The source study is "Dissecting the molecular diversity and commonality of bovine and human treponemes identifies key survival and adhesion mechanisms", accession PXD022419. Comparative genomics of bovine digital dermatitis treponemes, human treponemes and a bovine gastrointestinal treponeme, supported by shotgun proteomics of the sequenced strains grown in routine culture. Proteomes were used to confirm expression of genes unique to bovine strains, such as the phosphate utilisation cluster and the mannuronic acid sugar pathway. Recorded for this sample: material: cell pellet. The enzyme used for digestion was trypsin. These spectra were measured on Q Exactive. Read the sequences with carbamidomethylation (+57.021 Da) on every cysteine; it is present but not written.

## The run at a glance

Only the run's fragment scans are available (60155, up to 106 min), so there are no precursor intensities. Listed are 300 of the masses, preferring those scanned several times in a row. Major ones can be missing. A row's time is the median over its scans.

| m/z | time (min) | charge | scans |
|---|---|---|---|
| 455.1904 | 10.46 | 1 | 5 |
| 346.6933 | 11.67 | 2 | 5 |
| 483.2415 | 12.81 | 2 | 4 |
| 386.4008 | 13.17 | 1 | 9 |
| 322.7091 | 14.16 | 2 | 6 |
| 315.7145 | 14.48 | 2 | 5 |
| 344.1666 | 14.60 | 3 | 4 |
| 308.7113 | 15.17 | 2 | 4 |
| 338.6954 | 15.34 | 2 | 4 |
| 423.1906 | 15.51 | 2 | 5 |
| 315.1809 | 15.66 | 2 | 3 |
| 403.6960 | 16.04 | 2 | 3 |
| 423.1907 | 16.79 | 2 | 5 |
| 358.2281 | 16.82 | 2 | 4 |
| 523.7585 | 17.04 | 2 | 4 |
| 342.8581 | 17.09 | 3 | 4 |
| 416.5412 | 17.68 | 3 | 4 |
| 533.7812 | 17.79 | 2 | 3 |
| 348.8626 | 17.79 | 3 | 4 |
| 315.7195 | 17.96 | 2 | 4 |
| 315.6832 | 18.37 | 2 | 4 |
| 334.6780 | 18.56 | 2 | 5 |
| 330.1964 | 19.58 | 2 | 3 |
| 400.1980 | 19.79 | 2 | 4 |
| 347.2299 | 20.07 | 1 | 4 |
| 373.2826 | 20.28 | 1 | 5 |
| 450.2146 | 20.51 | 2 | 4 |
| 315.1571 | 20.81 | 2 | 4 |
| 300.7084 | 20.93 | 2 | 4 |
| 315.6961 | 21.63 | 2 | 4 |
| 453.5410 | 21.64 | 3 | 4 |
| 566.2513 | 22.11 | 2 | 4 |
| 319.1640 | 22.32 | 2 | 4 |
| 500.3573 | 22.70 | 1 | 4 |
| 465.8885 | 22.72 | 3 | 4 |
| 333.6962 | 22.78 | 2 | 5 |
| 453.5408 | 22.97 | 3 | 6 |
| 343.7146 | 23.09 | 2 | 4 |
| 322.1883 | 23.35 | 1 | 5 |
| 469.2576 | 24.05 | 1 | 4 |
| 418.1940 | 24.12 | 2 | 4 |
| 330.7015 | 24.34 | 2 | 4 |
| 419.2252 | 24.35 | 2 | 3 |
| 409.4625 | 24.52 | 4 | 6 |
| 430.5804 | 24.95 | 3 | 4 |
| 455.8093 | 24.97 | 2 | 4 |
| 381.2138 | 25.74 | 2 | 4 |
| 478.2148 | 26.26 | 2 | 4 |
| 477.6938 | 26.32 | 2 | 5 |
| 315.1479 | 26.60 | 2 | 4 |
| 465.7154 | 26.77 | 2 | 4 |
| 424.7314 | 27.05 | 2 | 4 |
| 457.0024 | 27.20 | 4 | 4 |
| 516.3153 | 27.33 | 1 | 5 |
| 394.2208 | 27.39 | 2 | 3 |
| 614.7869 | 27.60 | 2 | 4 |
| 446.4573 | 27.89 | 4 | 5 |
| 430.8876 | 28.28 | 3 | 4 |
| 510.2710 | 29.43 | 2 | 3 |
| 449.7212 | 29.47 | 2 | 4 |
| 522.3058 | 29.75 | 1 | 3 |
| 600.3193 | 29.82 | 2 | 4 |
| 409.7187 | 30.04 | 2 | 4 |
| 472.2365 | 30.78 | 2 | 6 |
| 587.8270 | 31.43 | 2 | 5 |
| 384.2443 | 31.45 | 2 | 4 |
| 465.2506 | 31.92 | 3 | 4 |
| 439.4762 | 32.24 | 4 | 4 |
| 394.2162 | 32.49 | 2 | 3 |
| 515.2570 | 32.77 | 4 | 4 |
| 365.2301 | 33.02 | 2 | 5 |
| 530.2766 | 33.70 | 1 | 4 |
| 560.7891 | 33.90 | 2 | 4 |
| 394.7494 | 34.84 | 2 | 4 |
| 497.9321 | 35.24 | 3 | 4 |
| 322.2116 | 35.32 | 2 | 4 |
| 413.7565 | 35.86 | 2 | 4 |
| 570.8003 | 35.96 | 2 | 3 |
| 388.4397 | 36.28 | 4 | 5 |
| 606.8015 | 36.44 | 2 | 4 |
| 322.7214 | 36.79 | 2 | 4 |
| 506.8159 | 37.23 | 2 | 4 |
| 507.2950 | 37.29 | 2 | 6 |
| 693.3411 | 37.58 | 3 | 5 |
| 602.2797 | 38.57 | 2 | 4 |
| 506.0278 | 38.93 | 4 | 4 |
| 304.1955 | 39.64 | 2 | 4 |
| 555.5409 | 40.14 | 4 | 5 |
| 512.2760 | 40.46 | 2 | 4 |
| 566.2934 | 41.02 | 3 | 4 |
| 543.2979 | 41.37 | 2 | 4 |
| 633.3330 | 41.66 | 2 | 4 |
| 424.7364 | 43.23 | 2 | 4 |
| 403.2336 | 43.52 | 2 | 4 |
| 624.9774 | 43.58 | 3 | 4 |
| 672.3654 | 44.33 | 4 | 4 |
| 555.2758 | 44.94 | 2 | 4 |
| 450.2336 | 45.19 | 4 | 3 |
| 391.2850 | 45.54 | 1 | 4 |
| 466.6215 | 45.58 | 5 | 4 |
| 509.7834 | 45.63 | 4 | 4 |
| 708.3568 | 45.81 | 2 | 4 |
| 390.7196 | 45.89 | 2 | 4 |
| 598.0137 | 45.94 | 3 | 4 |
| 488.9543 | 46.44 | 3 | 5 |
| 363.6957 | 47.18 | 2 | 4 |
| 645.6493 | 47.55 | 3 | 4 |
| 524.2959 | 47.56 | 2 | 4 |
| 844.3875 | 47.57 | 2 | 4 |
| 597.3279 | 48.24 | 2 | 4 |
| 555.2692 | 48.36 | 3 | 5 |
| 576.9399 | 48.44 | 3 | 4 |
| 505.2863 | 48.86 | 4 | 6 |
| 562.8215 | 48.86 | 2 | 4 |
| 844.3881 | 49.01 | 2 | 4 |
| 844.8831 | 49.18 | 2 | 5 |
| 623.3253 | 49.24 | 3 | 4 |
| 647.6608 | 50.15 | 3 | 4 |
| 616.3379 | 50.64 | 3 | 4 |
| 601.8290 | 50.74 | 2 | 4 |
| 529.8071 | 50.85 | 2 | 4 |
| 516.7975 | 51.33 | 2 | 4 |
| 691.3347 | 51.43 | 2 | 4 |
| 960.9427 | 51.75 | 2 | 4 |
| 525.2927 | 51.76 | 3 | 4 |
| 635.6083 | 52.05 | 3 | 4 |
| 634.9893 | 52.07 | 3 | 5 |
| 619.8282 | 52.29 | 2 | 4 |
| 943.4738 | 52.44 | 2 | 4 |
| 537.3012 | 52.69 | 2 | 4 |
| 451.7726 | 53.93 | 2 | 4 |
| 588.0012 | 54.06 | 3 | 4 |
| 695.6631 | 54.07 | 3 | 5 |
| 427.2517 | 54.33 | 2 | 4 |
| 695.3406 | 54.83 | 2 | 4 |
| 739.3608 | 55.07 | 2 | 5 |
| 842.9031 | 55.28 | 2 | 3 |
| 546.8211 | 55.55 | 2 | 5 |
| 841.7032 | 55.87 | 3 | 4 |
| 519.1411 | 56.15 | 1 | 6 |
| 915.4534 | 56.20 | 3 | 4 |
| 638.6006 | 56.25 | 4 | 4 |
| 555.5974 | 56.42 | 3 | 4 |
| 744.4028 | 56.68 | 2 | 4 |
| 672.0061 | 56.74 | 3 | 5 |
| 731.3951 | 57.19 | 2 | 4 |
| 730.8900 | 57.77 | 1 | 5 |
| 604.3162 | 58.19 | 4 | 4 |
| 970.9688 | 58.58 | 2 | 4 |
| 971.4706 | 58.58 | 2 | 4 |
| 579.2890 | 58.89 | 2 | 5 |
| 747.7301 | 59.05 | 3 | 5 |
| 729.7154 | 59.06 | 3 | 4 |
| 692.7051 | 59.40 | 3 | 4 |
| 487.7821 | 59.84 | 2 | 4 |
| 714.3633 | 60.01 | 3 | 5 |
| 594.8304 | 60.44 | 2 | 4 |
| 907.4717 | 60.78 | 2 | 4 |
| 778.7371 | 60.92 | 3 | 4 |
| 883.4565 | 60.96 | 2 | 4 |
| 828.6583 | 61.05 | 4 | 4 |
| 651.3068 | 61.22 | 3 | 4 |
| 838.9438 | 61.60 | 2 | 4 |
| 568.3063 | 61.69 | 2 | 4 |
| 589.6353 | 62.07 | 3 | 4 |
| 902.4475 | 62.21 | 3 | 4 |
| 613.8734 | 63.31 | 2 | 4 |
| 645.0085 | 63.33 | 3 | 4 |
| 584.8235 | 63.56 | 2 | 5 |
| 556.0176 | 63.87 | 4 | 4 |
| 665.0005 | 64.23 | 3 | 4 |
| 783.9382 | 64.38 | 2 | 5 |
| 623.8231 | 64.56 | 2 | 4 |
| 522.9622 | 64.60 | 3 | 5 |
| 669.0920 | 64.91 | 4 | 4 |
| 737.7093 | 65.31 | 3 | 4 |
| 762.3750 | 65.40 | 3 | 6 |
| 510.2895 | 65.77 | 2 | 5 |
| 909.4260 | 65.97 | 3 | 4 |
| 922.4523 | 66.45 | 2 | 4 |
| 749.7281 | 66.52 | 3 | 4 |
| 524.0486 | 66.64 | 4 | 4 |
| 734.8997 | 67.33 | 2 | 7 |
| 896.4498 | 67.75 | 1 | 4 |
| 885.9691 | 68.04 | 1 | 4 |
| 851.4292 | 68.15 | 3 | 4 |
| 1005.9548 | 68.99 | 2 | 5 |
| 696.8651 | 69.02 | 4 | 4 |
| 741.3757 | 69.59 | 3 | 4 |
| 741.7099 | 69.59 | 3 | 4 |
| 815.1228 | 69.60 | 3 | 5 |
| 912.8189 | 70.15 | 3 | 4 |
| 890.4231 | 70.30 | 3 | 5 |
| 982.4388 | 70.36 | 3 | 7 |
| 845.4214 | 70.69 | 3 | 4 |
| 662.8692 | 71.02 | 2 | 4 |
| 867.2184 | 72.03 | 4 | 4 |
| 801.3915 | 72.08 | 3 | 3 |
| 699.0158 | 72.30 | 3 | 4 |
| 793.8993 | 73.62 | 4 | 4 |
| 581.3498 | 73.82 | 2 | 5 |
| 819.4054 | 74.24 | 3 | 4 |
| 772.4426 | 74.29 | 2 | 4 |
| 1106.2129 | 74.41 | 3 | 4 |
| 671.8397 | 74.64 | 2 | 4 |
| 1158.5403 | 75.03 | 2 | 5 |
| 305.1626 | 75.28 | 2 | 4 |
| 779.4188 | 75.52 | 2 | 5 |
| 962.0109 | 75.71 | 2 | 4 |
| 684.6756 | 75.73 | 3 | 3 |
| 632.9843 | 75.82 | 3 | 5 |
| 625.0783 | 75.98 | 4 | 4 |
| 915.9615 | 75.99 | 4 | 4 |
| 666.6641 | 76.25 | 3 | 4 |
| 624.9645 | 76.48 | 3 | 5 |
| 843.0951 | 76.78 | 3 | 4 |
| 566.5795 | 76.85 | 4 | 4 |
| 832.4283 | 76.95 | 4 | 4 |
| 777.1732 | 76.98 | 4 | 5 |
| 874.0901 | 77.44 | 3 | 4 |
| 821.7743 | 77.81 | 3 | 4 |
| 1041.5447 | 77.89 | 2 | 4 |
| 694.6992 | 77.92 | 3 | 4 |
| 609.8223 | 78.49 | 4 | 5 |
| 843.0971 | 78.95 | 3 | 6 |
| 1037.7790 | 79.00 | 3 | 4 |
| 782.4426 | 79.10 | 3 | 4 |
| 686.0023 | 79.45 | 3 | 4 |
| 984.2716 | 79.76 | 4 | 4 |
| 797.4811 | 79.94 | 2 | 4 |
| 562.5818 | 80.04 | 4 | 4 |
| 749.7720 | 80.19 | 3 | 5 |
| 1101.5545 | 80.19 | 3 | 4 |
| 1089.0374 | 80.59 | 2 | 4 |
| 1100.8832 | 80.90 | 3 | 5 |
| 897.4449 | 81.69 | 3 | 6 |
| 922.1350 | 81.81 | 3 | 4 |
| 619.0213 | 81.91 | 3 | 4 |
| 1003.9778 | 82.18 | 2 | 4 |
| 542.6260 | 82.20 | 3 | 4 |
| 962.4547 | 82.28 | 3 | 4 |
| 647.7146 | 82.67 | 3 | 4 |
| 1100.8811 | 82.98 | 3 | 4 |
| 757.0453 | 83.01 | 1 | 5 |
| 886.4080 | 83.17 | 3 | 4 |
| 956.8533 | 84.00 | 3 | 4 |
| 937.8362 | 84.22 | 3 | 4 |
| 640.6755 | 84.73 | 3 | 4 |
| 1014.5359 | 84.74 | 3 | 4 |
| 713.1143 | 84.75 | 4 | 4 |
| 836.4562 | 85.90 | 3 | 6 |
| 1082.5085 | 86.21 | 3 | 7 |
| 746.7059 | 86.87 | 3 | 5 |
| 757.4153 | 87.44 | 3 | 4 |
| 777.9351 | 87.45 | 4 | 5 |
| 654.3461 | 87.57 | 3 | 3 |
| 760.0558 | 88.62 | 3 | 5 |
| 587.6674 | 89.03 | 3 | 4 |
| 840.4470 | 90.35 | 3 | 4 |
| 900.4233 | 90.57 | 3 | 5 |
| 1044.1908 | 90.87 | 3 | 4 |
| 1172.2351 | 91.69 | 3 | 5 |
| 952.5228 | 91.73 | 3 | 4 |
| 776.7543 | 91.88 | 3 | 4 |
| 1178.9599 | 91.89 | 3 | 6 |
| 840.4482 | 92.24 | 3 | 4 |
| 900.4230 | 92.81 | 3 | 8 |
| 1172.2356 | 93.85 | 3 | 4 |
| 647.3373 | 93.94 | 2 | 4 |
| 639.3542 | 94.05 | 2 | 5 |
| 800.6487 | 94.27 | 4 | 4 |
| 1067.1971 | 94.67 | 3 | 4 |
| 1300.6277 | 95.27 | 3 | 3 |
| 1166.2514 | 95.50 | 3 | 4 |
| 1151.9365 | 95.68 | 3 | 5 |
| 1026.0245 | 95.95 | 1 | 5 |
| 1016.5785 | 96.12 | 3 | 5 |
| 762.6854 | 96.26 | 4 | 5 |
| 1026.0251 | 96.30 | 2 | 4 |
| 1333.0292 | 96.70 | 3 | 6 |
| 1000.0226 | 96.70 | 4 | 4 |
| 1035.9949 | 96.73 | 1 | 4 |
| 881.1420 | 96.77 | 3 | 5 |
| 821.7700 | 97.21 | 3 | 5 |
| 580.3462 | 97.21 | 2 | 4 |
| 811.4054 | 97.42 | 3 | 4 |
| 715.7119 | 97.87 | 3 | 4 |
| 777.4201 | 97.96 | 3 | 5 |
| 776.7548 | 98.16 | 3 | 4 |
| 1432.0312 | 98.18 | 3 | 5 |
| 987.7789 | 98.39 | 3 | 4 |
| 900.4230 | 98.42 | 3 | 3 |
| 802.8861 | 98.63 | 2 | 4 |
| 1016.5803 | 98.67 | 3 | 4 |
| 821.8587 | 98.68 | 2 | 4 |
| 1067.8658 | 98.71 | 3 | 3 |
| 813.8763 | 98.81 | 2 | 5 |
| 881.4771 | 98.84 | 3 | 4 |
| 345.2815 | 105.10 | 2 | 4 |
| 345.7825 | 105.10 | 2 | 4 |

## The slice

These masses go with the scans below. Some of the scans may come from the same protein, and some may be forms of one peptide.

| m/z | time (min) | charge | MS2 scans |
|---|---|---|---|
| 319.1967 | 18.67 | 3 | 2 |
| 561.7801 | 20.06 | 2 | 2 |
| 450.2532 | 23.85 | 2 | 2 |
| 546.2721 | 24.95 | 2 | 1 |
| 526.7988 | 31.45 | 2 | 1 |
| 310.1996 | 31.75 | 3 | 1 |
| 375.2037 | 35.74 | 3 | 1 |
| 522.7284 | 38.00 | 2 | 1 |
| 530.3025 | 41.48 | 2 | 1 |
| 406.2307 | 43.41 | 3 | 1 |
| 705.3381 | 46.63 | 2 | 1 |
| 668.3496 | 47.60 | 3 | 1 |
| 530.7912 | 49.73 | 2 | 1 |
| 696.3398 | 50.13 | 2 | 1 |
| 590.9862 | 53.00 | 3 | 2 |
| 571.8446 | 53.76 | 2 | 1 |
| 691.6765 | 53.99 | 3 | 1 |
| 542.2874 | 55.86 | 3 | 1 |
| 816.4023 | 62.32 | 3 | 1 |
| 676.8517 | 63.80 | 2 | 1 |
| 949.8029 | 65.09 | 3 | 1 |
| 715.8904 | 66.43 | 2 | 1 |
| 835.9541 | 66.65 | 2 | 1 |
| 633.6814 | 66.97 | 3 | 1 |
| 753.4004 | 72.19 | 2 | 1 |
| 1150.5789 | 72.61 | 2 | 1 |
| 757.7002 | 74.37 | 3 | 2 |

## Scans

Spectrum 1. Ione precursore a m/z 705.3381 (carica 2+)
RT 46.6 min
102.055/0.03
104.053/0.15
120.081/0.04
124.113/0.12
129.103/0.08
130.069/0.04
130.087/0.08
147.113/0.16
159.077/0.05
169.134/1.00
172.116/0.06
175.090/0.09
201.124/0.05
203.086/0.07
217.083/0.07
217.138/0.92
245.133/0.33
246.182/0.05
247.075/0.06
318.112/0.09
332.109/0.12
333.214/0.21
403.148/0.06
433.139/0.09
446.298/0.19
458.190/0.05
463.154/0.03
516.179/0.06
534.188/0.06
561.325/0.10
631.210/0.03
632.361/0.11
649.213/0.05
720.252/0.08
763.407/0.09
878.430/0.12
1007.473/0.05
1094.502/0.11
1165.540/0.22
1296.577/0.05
Candidate peptides: {"IMASEDMADISVK": "almost certain, 99%"}
Annotation: 102.055 = Imm-E, 104.053 = Imm-M, 129.103 = y1-H2O, 130.087 = y1-NH3, 147.113 = y1, 159.077 = int. AS, 175.090 = int. MA-CO, 201.124 = int. IS, 203.086 = int. MA, 217.083 = int. SE, 217.138 = a2, 245.133 = b2, 246.182 = y2, 247.075 = int. DM, 318.112 = int. DMA, 332.109 = int. SED, 333.214 = y3, 403.148 = int. ASED, 433.139 = int. DMAD, 446.298 = y4, 561.325 = y5, 632.361 = y6, 763.407 = y7, 878.430 = y8, 1007.473 = y9, 1094.502 = y10, 1165.540 = y11, 1296.577 = y12

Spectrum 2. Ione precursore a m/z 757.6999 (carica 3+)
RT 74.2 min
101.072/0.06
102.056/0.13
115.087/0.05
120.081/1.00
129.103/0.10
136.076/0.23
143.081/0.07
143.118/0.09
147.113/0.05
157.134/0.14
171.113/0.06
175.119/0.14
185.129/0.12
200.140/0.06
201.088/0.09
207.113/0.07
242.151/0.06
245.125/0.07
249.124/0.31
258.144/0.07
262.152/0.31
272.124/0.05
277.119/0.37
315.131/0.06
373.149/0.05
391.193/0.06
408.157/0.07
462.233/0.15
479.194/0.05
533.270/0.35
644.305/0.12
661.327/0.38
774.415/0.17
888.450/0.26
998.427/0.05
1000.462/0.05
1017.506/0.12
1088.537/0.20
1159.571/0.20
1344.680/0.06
Candidate peptides: no reliable match
Part of the spectrum fits: FEMAYNGIAIAAENLQAAESR (3+, m/z 757.04): 175.119 = y1, 262.152 = y2, 277.119 = b2, 391.193 = y3, 408.157 = b3, 462.233 = y4, 479.194 = b4, 533.270 = y5, 661.327 = y6, 774.415 = y7, 888.450 = y8, 1088.537 = y10, 1159.571 = y11

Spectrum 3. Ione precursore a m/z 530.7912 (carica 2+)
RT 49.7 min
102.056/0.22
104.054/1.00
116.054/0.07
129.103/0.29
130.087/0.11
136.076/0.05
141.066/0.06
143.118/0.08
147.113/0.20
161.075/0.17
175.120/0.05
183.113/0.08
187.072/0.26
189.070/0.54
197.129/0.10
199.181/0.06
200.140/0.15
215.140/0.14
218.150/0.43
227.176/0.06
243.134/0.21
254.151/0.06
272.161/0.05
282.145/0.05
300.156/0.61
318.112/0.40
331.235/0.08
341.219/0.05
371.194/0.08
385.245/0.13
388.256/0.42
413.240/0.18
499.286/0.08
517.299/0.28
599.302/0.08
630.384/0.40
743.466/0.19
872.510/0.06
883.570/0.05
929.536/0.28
Candidate peptides: {"MGEILEGIAK": "almost certain, 99%"}
Annotation: 102.056 = Imm-E, 104.054 = Imm-M, 129.103 = y1-H2O, 130.087 = y1-NH3, 147.113 = y1, 161.075 = a2, 187.072 = int. GE, 189.070 = b2, 199.181 = int. IL-CO, 200.140 = y2-H2O, 215.140 = int. EI-CO, 218.150 = y2, 227.176 = int. IL, 243.134 = int. EI, 282.145 = int. GEI-H2O, 300.156 = int. GEI, 318.112 = b3, 331.235 = y3, 371.194 = int. EGIA, 388.256 = y4, 413.240 = int. GEIL, 499.286 = y5-H2O, 517.299 = y5, 630.384 = y6, 743.466 = y7, 872.510 = y8, 929.536 = y9

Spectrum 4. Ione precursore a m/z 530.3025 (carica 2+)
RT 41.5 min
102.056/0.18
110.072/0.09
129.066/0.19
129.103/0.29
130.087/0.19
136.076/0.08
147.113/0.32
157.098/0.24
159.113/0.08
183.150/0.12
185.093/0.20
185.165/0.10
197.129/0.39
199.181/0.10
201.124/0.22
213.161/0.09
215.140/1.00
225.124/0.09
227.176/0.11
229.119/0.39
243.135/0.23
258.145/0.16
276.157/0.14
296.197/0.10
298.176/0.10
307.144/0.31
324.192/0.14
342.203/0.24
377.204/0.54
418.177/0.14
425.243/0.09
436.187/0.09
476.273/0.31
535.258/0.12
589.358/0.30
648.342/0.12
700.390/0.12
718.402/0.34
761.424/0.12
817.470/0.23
Candidate peptides: {"EIVEIVTEK": "almost certain, 99%"}
Annotation: 102.056 = a1, 129.103 = y1-H2O, 130.087 = y1-NH3, 147.113 = y1, 185.165 = int. IV-CO, 201.124 = int. VT, 213.161 = int. IV, 215.140 = a2, 225.124 = b2-H2O, 229.119 = int. VE, 243.135 = b2, 258.145 = y2-H2O, 276.157 = y2, 324.192 = b3-H2O, 342.203 = b3, 377.204 = y3, 476.273 = y4, 589.358 = y5, 700.390 = y6-H2O, 718.402 = y6, 817.470 = y7

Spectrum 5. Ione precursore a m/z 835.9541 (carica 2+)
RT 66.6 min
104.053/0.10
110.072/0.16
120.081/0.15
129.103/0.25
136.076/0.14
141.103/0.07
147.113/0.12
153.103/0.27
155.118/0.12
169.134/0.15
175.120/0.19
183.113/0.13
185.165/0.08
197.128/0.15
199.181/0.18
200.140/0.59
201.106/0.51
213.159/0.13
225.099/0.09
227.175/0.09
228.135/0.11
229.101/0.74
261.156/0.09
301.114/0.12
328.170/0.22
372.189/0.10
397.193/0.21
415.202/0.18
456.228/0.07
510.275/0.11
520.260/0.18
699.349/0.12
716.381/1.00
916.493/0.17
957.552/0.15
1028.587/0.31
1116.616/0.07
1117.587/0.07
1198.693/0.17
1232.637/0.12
Candidate peptides: {"NIPMLSISVPVMQNK": "highly likely, 90%"}
Annotation: 104.053 = Imm-M, 129.103 = y1-H2O, 147.113 = y1, 200.140 = a2, 228.135 = b2, 261.156 = y2, 328.170 = int. PVM, 372.189 = y3-NH3, 456.228 = b4, 520.260 = y4, 699.349 = y6-NH3, 716.381 = y6

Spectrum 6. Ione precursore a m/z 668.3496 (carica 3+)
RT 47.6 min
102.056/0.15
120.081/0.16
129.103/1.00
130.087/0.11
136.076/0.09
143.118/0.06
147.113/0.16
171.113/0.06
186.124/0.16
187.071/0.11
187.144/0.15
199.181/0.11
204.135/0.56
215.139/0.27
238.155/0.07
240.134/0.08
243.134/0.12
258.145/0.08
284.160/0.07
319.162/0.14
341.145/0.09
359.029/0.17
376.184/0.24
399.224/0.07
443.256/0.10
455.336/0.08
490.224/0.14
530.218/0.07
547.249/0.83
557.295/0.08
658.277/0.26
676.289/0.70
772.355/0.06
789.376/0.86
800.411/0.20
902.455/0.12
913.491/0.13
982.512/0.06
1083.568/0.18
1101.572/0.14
Candidate peptides: {"VKELGESGLSTIIEGNGDGK": "almost certain, 99%"}
Annotation: 102.056 = Imm-E, 129.103 = y1-H2O, 130.087 = y1-NH3, 143.118 = int. LG-CO, 147.113 = y1, 171.113 = int. LG, 186.124 = y2-H2O, 187.071 = int. GE, 187.144 = int. TI-CO, 204.135 = y2, 215.139 = int. TI, 240.134 = int. KE-H2O, 243.134 = int. EL, 258.145 = int. KE, 319.162 = y3, 376.184 = y4, 490.224 = y5, 530.218 = y6-NH3, 547.249 = y6, 658.277 = y7-H2O, 676.289 = y7, 772.355 = y8-NH3, 789.376 = y8, 800.411 = b8, 902.455 = y9, 913.491 = b9, 982.512 = b10-H2O, 1083.568 = b11-H2O, 1101.572 = b11

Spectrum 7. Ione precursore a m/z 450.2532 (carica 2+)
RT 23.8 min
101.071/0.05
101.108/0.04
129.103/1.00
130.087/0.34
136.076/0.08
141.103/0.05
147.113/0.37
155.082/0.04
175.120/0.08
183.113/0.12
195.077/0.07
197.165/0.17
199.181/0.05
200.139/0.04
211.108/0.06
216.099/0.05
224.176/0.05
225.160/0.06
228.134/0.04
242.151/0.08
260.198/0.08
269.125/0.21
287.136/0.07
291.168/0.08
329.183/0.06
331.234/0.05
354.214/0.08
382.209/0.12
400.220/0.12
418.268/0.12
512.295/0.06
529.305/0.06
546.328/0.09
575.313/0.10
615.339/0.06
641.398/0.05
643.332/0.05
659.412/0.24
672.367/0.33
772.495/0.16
Candidate peptides: {"INPGNIGSK": "almost certain, 99%"}
Annotation: 101.108 = Imm-K, 129.103 = y1-H2O, 130.087 = y1-NH3, 147.113 = y1, 200.139 = a2, 211.108 = b2-NH3, 228.134 = b2, 269.125 = int. NPG, 291.168 = y3, 354.214 = a4, 382.209 = b4, 575.313 = y6, 672.367 = y7
Further peaks fit a co-eluting peptide: KLIQSAIK (2+, m/z 450.80): 260.198 = y2, 331.234 = y3, 418.268 = y4, 546.328 = y5, 641.398 = b6, 659.412 = y6, 772.495 = y7

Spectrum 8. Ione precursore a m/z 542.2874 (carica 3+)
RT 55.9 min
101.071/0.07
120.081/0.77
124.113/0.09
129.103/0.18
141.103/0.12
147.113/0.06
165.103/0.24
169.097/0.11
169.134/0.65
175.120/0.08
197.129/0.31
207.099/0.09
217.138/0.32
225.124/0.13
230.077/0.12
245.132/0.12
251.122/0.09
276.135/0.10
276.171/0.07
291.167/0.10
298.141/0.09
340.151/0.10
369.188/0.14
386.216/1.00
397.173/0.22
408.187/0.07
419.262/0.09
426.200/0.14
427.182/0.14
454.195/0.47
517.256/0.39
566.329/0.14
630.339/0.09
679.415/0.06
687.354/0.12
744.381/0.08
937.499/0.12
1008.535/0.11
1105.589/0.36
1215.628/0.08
Candidate peptides: {"LMFQPAEEIFKGSK": "almost certain, 99%"}
Annotation: 101.071 = Imm-Q, 120.081 = Imm-F, 129.103 = y1-H2O, 147.113 = y1, 217.138 = a2, 245.132 = b2, 291.167 = y3, 298.141 = int. PAE, 419.262 = y4, 426.200 = int. QPAE, 427.182 = int. PAEE, 566.329 = y5, 679.415 = y6, 687.354 = b12-H2O++, 937.499 = y8, 1008.535 = y9, 1105.589 = y10, 1215.628 = y11-H2O

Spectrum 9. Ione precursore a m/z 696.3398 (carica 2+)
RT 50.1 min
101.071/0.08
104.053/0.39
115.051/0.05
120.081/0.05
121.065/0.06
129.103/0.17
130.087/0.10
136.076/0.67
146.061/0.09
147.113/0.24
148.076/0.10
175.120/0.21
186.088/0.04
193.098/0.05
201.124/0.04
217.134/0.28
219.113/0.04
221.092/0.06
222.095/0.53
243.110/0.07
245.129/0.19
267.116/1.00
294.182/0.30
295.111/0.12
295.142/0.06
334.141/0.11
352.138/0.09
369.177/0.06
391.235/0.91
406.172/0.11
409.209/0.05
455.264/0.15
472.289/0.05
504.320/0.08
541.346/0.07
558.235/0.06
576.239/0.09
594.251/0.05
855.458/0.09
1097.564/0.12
Candidate peptides: {"MYGGQSTYIPFK": "almost certain, 99%"}
Annotation: 101.071 = Imm-Q, 104.053 = Imm-M, 115.051 = int. GG, 120.081 = Imm-F, 129.103 = y1-H2O, 130.087 = y1-NH3, 136.076 = Imm-Y, 147.113 = y1, 186.088 = int. GQ, 193.098 = int. YG-CO, 217.134 = int. PF-CO, 221.092 = int. YG, 243.110 = int. GGQ, 245.129 = int. PF, 267.116 = a2, 294.182 = y2, 295.111 = b2, 391.235 = y3, 406.172 = int. YGGQ, 504.320 = y4, 855.458 = y7, 1097.564 = y10

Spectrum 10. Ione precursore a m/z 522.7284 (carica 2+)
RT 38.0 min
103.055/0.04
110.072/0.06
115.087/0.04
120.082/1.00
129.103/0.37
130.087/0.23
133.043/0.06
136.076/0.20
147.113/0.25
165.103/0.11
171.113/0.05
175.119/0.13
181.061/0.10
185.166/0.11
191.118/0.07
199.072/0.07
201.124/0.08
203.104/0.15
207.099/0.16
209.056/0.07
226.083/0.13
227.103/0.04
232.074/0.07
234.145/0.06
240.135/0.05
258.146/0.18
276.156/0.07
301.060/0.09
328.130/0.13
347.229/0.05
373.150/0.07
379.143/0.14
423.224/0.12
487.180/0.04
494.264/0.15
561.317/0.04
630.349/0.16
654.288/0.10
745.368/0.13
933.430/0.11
Candidate peptides: {"ENFCAFEK": "almost certain, 99%"}
Annotation: 120.082 = Imm-F, 129.103 = y1-H2O, 130.087 = y1-NH3, 133.043 = Imm-C(cam), 147.113 = y1, 226.083 = b2-H2O, 232.074 = int. CA, 258.146 = y2-H2O, 276.156 = y2, 373.150 = b3-H2O, 379.143 = int. FCA, 423.224 = y3, 494.264 = y4, 654.288 = y5

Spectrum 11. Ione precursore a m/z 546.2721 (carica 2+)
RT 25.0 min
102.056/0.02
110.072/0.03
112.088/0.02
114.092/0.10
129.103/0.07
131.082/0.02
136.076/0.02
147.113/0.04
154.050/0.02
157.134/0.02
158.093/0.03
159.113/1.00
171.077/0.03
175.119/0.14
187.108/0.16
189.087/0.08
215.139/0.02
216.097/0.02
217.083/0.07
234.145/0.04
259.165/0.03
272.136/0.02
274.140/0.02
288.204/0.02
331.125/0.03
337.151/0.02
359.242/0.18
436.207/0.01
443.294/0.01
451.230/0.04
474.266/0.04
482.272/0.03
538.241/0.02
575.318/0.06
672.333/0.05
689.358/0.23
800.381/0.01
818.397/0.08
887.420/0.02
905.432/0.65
Candidate peptides: {"SVSENTDALR": "almost certain, 99%"}
Annotation: 102.056 = Imm-E, 112.088 = Imm-R-NH3, 158.093 = y1-NH3, 159.113 = a2, 175.119 = y1, 187.108 = b2, 189.087 = int. SE-CO, 216.097 = int. NT, 217.083 = int. SE, 274.140 = b3, 288.204 = y2, 331.125 = int. SEN, 359.242 = y3, 474.266 = y4, 575.318 = y5, 672.333 = y6-NH3, 689.358 = y6, 818.397 = y7, 887.420 = y8-H2O, 905.432 = y8

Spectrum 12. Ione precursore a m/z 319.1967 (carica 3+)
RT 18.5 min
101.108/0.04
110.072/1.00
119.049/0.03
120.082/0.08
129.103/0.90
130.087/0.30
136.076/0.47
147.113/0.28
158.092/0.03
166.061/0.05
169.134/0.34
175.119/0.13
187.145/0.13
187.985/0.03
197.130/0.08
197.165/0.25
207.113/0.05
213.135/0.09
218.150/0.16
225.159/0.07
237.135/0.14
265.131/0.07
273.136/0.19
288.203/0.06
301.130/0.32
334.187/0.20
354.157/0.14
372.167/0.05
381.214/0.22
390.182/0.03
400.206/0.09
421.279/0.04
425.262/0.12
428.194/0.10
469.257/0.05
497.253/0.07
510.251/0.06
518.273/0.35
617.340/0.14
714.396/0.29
Candidate peptides: {"KIPVHYAK": "almost certain, 99%"}
Annotation: 101.108 = a1, 110.072 = Imm-H, 129.103 = y1-H2O, 130.087 = y1-NH3, 136.076 = Imm-Y, 147.113 = y1, 169.134 = int. PV-CO, 197.130 = int. PV, 218.150 = y2, 225.159 = b2-NH3, 237.135 = int. VH, 273.136 = int. HY-CO, 301.130 = int. HY, 334.187 = int. PVH, 372.167 = int. HYA, 381.214 = y3, 421.279 = b4-NH3, 497.253 = int. PVHY, 518.273 = y4, 617.340 = y5, 714.396 = y6

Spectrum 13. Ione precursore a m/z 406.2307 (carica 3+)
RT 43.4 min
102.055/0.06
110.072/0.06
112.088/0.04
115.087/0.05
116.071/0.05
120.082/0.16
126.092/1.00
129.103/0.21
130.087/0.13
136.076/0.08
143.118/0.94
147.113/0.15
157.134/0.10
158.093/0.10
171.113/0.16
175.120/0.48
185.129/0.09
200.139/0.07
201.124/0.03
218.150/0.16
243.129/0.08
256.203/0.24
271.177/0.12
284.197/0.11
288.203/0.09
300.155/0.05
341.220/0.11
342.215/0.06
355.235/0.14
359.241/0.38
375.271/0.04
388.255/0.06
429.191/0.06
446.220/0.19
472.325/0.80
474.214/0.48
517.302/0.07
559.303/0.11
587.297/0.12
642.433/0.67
Compared with scan 3, the neutral mass is about 156.10 Da heavier. Recurring here: scan 3's y1, y2, y4 and y5. Moved by the same mass: that scan's b3 to 474.214 (b4 here).
Candidate peptides: {"RMGEILEGIAK": "highly likely, 90%"}
Annotation: 102.055 = Imm-E, 112.088 = Imm-R-NH3, 129.103 = y1-H2O, 130.087 = y1-NH3, 147.113 = y1, 200.139 = y2-H2O, 201.124 = y2-NH3, 218.150 = y2, 388.255 = y4, 446.220 = a4, 474.214 = b4, 517.302 = y5, 559.303 = a5, 587.297 = b5

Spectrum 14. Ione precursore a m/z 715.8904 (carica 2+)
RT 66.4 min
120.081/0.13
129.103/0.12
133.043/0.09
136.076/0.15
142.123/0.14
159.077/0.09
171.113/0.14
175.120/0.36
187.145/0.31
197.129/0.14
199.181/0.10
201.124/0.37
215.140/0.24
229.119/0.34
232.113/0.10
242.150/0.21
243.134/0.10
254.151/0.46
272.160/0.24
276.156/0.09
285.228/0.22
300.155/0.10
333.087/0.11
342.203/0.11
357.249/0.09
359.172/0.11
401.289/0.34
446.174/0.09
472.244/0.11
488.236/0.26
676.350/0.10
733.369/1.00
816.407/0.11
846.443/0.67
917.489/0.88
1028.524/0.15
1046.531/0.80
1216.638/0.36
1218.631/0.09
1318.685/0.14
Candidate peptides: {"ITGLEALGCDILR": "almost certain, 99%"}
Annotation: 133.043 = Imm-C(cam), 159.077 = int. TG, 171.113 = int. GL, 175.120 = y1, 187.145 = a2, 197.129 = b2-H2O, 201.124 = int. DI-CO, 215.140 = b2, 229.119 = int. DI, 242.150 = int. ALG, 243.134 = int. LE, 254.151 = b3-H2O, 272.160 = b3, 300.155 = int. GLE, 333.087 = int. GCD, 342.203 = int. DIL, 401.289 = y3, 446.174 = int. LGCD, 676.350 = y5, 733.369 = y6, 917.489 = y8, 1028.524 = y9-H2O, 1046.531 = y9, 1216.638 = y11

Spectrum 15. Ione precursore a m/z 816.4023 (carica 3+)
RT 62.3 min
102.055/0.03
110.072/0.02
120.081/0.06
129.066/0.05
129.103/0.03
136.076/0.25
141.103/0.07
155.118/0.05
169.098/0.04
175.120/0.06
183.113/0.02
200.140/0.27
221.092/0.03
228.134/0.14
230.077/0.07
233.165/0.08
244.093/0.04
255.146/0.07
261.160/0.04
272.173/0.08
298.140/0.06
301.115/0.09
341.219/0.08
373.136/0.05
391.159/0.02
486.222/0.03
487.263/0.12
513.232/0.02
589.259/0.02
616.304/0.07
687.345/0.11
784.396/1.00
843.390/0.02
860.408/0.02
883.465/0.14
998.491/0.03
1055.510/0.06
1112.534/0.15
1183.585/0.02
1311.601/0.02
Candidate peptides: {"NILFNEELYGAAGGDVPAETNPR": "almost certain, 99%"}
Annotation: 102.055 = Imm-E, 120.081 = Imm-F, 129.066 = int. GA, 136.076 = Imm-Y, 141.103 = int. PA-CO, 169.098 = int. PA, 175.120 = y1, 200.140 = a2, 221.092 = int. YG, 228.134 = b2, 230.077 = int. GGD, 233.165 = int. LF-CO, 244.093 = int. NE, 255.146 = y2-NH3, 261.160 = int. LF, 272.173 = y2, 298.140 = int. PAE, 301.115 = int. AGGD, 341.219 = b3, 373.136 = int. NEE, 391.159 = int. FNE, 486.222 = int. NEEL, 487.263 = y4, 513.232 = int. PAETN, 616.304 = y5, 687.345 = y6, 784.396 = y7, 843.390 = b7-NH3, 860.408 = b7, 883.465 = y8, 998.491 = y9, 1055.510 = y10, 1112.534 = y11

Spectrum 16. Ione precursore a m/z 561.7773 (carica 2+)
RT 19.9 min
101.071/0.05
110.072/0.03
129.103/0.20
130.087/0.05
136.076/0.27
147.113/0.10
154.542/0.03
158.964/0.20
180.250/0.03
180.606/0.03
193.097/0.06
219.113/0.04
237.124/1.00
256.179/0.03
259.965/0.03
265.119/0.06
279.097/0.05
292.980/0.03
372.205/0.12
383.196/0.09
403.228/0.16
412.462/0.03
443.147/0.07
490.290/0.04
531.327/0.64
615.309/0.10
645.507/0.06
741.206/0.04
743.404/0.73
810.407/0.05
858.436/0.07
Candidate peptides: {"TYDPDVREK": "almost certain, 98%"}
Annotation: 129.103 = y1-H2O, 130.087 = y1-NH3, 136.076 = Imm-Y, 147.113 = y1, 237.124 = a2, 256.179 = int. VR, 265.119 = b2, 279.097 = int. YD, 372.205 = y6++, 531.327 = y4, 743.404 = y6, 858.436 = y7

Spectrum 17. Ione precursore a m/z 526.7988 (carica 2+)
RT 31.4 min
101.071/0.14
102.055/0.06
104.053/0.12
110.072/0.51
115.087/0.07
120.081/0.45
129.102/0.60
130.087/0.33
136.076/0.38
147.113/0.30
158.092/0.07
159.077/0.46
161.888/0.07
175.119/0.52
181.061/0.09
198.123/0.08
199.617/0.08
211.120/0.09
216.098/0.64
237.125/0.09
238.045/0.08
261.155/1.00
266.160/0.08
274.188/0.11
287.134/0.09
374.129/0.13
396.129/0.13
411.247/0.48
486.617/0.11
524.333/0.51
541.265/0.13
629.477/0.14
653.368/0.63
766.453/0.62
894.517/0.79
Candidate peptides: {"SAGALEIHVR": "almost certain, 99%"}
Annotation: 102.055 = Imm-E, 110.072 = Imm-H, 158.092 = y1-NH3, 159.077 = b2, 175.119 = y1, 216.098 = b3, 274.188 = y2, 287.134 = b4, 411.247 = y3, 524.333 = y4, 653.368 = y5, 766.453 = y6, 894.517 = y8

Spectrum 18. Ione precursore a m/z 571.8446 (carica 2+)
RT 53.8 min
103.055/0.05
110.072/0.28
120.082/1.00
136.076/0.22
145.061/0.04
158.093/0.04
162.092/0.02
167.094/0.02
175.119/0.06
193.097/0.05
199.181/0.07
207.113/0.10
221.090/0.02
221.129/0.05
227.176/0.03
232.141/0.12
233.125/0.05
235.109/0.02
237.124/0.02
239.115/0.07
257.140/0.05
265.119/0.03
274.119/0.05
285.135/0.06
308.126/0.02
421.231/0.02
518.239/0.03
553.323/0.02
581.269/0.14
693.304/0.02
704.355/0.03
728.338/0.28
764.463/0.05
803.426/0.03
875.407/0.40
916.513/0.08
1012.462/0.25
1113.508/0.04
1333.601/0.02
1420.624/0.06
Candidate peptides: {"IILVDDSIVR": "highly likely, 90%"}
Annotation: 158.093 = y1-NH3, 175.119 = y1, 199.181 = a2, 227.176 = b2, 704.355 = y6, 803.426 = y7, 916.513 = y8
Further peaks fit a co-eluting peptide: GSFSGYTHFFGYEGR (3+, m/z 571.26): 145.061 = b2, 232.141 = y2, 581.269 = y5, 728.338 = y6, 875.407 = y7, 1012.462 = y8, 1113.508 = y9, 1333.601 = y11, 1420.624 = y12

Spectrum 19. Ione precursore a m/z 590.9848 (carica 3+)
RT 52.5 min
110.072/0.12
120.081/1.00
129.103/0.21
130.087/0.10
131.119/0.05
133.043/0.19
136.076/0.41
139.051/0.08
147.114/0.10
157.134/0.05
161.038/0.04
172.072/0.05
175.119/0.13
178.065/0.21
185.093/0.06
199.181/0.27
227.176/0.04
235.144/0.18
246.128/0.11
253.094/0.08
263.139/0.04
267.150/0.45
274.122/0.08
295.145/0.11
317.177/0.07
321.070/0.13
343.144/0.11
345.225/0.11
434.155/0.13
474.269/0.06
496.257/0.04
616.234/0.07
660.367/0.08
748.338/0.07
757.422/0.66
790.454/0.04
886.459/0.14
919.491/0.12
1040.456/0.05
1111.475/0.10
Candidate peptides: {"TISADSLYFLSLDGLR": "about even, 60%", "something else": "about even, 40%"}
Annotation: 120.081 = Imm-F, 136.076 = Imm-Y, 175.119 = y1, 345.225 = y3, 660.367 = y6

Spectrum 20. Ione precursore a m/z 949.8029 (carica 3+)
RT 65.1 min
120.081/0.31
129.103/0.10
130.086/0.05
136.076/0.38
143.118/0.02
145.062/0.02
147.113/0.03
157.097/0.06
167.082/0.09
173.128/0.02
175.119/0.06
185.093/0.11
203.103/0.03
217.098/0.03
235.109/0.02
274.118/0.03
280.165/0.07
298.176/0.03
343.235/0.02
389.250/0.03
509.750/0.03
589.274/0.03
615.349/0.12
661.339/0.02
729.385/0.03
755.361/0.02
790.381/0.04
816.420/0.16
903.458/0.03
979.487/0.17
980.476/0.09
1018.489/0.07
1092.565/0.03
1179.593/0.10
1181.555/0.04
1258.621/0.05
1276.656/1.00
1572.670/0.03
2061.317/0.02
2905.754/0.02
Candidate peptides: {"TTGCKIEIDYFSGVPSLYSNPELTR": "almost certain, 99%"}
Annotation: 120.081 = Imm-F, 129.103 = int. GV-CO, 136.076 = Imm-Y, 145.062 = int. SG, 157.097 = int. GV, 175.119 = y1, 185.093 = b2-H2O, 203.103 = b2, 217.098 = int. FS-H2O, 235.109 = int. FS, 280.165 = int. PSL-H2O, 298.176 = int. PSL, 389.250 = y3, 509.750 = b9++, 615.349 = y5, 661.339 = b6, 729.385 = y6, 790.381 = b7, 816.420 = y7, 903.458 = b8, 979.487 = y8, 1018.489 = b9, 1092.565 = y9, 1179.593 = y10, 1181.555 = b10, 1258.621 = y11-H2O, 1276.656 = y11

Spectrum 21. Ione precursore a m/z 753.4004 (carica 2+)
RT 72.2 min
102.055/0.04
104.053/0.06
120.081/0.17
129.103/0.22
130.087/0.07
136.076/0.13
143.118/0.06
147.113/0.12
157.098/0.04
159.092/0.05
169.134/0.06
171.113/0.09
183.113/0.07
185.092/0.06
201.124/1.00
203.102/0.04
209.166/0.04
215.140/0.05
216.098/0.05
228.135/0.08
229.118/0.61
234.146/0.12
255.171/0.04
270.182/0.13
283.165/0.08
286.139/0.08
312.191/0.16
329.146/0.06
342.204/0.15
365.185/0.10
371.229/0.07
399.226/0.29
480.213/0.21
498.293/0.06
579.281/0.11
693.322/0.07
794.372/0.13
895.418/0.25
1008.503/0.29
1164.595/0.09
Candidate peptides: {"DLLGVLTTNVDMSK": "almost certain, 99%"}
Annotation: 104.053 = Imm-M, 129.103 = y1-H2O, 130.087 = y1-NH3, 143.118 = int. LG-CO, 147.113 = y1, 157.098 = int. GV, 171.113 = int. LG, 185.092 = int. TT-H2O, 201.124 = a2, 203.102 = int. TT, 215.140 = int. LT, 216.098 = int. TN, 229.118 = b2, 234.146 = y2, 270.182 = int. LGV, 329.146 = int. NVD, 342.204 = b3, 365.185 = y3, 371.229 = a4, 399.226 = b4, 480.213 = y4, 498.293 = b5, 579.281 = y5, 693.322 = y6, 794.372 = y7, 895.418 = y8, 1008.503 = y9, 1164.595 = y11

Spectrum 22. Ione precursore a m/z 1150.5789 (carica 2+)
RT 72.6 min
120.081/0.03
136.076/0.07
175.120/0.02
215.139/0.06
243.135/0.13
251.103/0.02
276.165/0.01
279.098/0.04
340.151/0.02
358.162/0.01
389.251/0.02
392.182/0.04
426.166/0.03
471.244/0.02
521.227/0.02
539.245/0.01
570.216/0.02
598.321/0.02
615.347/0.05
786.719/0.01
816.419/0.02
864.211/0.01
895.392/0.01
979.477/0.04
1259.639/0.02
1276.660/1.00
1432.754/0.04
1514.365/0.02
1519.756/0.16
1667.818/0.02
Relative to scan 20, the neutral mass is about 547.24 Da lighter. Recurring here: that scan's y1, y3, y5, y7, y8 and y11. Shifted by that mass: that scan's b7 to 243.135 (b2 here), b9 to 471.244 (b4 here).
Candidate peptides: {"IEIDYFSGVPSLYSNPELTR": "almost certain, 98%"}
Annotation: 120.081 = Imm-F, 136.076 = Imm-Y, 175.120 = y1, 215.139 = a2, 243.135 = b2, 251.103 = int. YS, 276.165 = y2, 279.098 = int. DY, 340.151 = int. EID-H2O, 358.162 = int. EID, 389.251 = y3, 392.182 = int. IDY, 426.166 = int. DYF, 471.244 = b4, 521.227 = int. EIDY, 598.321 = y5-NH3, 615.347 = y5, 816.419 = y7, 979.477 = y8, 1259.639 = y11-NH3, 1276.660 = y11, 1432.754 = y13, 1519.756 = y14, 1667.818 = b15-H2O

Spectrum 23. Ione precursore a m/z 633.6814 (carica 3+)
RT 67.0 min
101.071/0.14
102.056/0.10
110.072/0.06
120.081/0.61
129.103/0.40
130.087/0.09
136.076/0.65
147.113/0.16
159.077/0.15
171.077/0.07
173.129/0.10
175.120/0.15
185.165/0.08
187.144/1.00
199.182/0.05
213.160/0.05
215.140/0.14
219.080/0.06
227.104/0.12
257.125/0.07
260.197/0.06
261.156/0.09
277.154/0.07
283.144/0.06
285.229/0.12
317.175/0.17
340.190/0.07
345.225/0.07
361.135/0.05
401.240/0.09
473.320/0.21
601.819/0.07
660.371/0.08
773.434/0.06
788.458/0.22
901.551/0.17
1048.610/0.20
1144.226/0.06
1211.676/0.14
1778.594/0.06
Candidate peptides: {"TISADSLYFLSLDGLRK": "highly likely, 90%"}
Annotation: 120.081 = Imm-F, 129.103 = y1-H2O, 130.087 = y1-NH3, 136.076 = Imm-Y, 147.113 = y1, 159.077 = int. SA, 187.144 = a2, 215.140 = b2, 277.154 = int. LY, 361.135 = int. SADS, 473.320 = y4, 788.458 = y7, 901.551 = y8, 1048.610 = y9, 1211.676 = y10

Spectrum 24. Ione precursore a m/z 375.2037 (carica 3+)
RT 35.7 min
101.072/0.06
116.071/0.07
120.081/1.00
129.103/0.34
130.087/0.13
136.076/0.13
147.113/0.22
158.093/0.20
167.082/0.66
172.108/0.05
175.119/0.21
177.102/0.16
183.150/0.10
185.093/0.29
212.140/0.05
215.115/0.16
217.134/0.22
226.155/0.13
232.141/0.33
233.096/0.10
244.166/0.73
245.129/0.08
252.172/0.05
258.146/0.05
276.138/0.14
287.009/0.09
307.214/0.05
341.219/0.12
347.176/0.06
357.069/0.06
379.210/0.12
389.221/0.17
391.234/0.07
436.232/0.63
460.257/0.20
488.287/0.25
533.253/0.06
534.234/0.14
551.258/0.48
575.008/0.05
Candidate peptides: none found

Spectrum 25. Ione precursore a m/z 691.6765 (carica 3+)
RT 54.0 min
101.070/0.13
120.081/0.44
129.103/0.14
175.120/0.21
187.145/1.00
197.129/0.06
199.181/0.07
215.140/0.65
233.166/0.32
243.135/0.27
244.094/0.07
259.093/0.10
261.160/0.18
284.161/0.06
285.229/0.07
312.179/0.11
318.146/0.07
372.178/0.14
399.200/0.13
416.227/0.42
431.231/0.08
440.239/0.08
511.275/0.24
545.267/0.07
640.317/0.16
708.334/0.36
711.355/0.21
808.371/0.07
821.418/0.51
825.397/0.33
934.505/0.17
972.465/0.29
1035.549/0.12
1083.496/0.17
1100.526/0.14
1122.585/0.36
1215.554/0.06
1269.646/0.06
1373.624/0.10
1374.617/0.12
Candidate peptides: {"TLLEEIGTDQFNAEAQHR isolated at M+1": "highly likely, 90%"}
Annotation: 120.081 = Imm-F, 175.120 = y1, 187.145 = a2, 197.129 = b2-H2O, 215.140 = b2, 243.135 = int. LE, 244.094 = int. DQ, 259.093 = int. EE, 312.179 = y2, 372.178 = int. LEE, 440.239 = y3, 511.275 = y4, 640.317 = y5, 711.355 = y6, 808.371 = y14++, 825.397 = y7, 972.465 = y8, 1083.496 = y9-NH3, 1215.554 = y10, 1373.624 = y12, 1374.617 = y12 iso1
Further peaks fit a co-eluting peptide: IFSTIIYEPGSR (2+, m/z 691.87): 261.160 = b2, 416.227 = y4, 545.267 = y5, 708.334 = y6, 821.418 = y7, 934.505 = y8, 1035.549 = y9, 1122.585 = y10, 1269.646 = y11

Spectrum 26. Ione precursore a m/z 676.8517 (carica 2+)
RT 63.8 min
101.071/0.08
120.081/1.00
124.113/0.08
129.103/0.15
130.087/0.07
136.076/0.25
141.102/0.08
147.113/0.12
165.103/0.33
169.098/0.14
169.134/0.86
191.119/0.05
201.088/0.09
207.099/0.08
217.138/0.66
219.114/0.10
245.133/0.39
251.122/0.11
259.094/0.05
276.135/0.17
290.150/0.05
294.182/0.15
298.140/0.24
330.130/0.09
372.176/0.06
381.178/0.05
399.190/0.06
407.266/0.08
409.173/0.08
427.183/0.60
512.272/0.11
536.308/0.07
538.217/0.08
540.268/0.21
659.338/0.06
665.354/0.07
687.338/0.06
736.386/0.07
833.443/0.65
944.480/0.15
Relative to scan 8, this peptide measures about 272.15 Da lighter. The peaks in common include that scan's b2 and y1. Shifted by that mass: that scan's y5 to 294.182 (y2 here), y6 to 407.266 (y3 here), y8 to 665.354 (y5 here), y9 to 736.386 (y6 here), y10 to 833.443 (y7 here).
Candidate peptides: {"LMFQPAEEIFK": "almost certain, 99%"}
Annotation: 101.071 = Imm-Q, 120.081 = Imm-F, 129.103 = y1-H2O, 130.087 = y1-NH3, 141.102 = int. PA-CO, 147.113 = y1, 169.098 = int. PA, 201.088 = int. AE, 217.138 = a2, 245.133 = b2, 259.094 = int. EE, 276.135 = int. FQ, 294.182 = y2, 298.140 = int. PAE, 330.130 = int. AEE, 372.176 = int. EEI, 407.266 = y3, 427.183 = int. PAEE, 536.308 = y4, 540.268 = int. PAEEI, 665.354 = y5, 687.338 = int. PAEEIF, 736.386 = y6, 833.443 = y7, 944.480 = y8-NH3

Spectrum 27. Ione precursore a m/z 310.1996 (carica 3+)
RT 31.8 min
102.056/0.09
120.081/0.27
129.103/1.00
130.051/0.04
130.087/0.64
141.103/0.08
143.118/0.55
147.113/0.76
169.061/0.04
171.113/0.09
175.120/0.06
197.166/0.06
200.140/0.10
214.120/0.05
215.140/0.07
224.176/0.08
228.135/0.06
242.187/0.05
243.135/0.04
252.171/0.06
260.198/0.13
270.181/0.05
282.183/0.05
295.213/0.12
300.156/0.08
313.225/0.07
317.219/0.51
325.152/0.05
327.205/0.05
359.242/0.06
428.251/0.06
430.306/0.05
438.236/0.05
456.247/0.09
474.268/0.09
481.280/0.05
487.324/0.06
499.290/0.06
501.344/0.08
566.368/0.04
Candidate peptides: {"AKLEGLGLK": "almost certain, 99%"}
Annotation: 102.056 = Imm-E, 129.103 = y1-H2O, 130.087 = y1-NH3, 143.118 = int. GL-CO, 147.113 = y1, 171.113 = int. GL, 200.140 = b2, 215.140 = int. LE-CO, 228.135 = int. GLG, 242.187 = y2-H2O, 243.135 = int. LE, 260.198 = y2, 295.213 = b3-H2O, 300.156 = int. LEG, 313.225 = b3, 317.219 = y3, 428.251 = int. KLEG, 430.306 = y4, 481.280 = b5-H2O, 487.324 = y5, 499.290 = b5

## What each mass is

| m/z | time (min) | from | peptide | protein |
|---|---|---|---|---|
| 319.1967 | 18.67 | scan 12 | KIPVHYAK | secY |
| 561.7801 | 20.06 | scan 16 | TYDPDVREK | Amidohydrolase (A0AAE6ITY8) |
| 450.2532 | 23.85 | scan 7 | INPGNIGSK | ispG |
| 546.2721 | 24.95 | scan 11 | SVSENTDALR | HAMP domain-containing protein (A0AAE6M8L6) |
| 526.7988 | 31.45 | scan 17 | SAGALEIHVR | purF |
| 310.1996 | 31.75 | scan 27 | AKLEGLGLK | Amidohydrolase (A0AAE6ITY8) |
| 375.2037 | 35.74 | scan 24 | no label | - |
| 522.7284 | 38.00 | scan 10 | ENFCAFEK | purF |
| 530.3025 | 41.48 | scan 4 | EIVEIVTEK | Amidohydrolase (A0AAE6ITY8) |
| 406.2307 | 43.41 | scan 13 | RMGEILEGIAK | Amidohydrolase (A0AAE6ITY8) |
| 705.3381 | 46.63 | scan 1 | IMASEDMADISVK | Amidohydrolase (A0AAE6ITY8) |
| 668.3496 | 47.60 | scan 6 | VKELGESGLSTIIEGNGDGK | Amidohydrolase (A0AAE6ITY8) |
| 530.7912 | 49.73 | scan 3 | MGEILEGIAK | Amidohydrolase (A0AAE6ITY8) |
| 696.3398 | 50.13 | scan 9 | MYGGQSTYIPFK | a variant or close relative of secY |
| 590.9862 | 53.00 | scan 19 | TISADSLYFLSLDGLR (uncertain) | purF, if the peptide is right |
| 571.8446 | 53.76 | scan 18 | IILVDDSIVR | purF |
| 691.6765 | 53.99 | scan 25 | TLLEEIGTDQFNAEAQHR isolated at M+1 | LTA synthase family protein (A0AAE6IRA5) |
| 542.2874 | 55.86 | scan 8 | LMFQPAEEIFKGSK | Amidohydrolase (A0AAE6ITY8) |
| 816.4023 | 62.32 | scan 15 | NILFNEELYGAAGGDVPAETNPR | Na+/H+ antiporter NhaC family protein (A0A0B7GWK6) |
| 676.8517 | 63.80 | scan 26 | LMFQPAEEIFK | Amidohydrolase (A0AAE6ITY8) |
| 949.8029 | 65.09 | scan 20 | TTGCKIEIDYFSGVPSLYSNPELTR | Amidohydrolase (A0AAE6ITY8) |
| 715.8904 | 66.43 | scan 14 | ITGLEALGCDILR | ispG |
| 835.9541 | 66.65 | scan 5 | NIPMLSISVPVMQNK | HAMP domain-containing protein (A0AAE6M8L6) |
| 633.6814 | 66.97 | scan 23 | TISADSLYFLSLDGLRK | purF |
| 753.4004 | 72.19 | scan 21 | DLLGVLTTNVDMSK | HAMP domain-containing protein (A0AAE6M8L6) |
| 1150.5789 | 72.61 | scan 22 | IEIDYFSGVPSLYSNPELTR | Amidohydrolase (A0AAE6ITY8) |
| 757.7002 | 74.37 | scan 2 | no label | - |

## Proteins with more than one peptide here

- Scans 1, 3, 4, 6, 8, 13, 16, 20, 22, 26 and 27: 11 peptides of Amidohydrolase (FUT82_09430, A0AAE6ITY8, Treponema phagedenis). These scans cover residues 39-67, 127-140, 257-265, 269-313 and 325-337 of its 387 residues.
- Scans 5, 11 and 21: 3 peptides of HAMP domain-containing protein (FUT82_11360, A0AAE6M8L6, Treponema phagedenis). These scans cover residues 152-180 and 359-368 of its 691 residues.
- Scans 7 and 14: 2 peptides of 4-hydroxy-3-methylbut-2-en-1-yl diphosphate synthase (flavodoxin) (ispG, A0A0B7GXU9, Treponema phagedenis). These scans cover residues 51-63 and 110-118 of its 375 residues.
- Scans 9 and 12: 2 peptides of Protein translocase subunit SecY (secY, A0AA87NS09, Treponema medium) or of its close relatives.
- Scans 10, 17, 18 and 23: 4 peptides of Amidophosphoribosyltransferase (purF, A0A0B7GYQ4, Treponema phagedenis). These scans cover residues 218-225, 326-335, 348-357 and 392-408 of its 427 residues. Scan 19 may belong here too.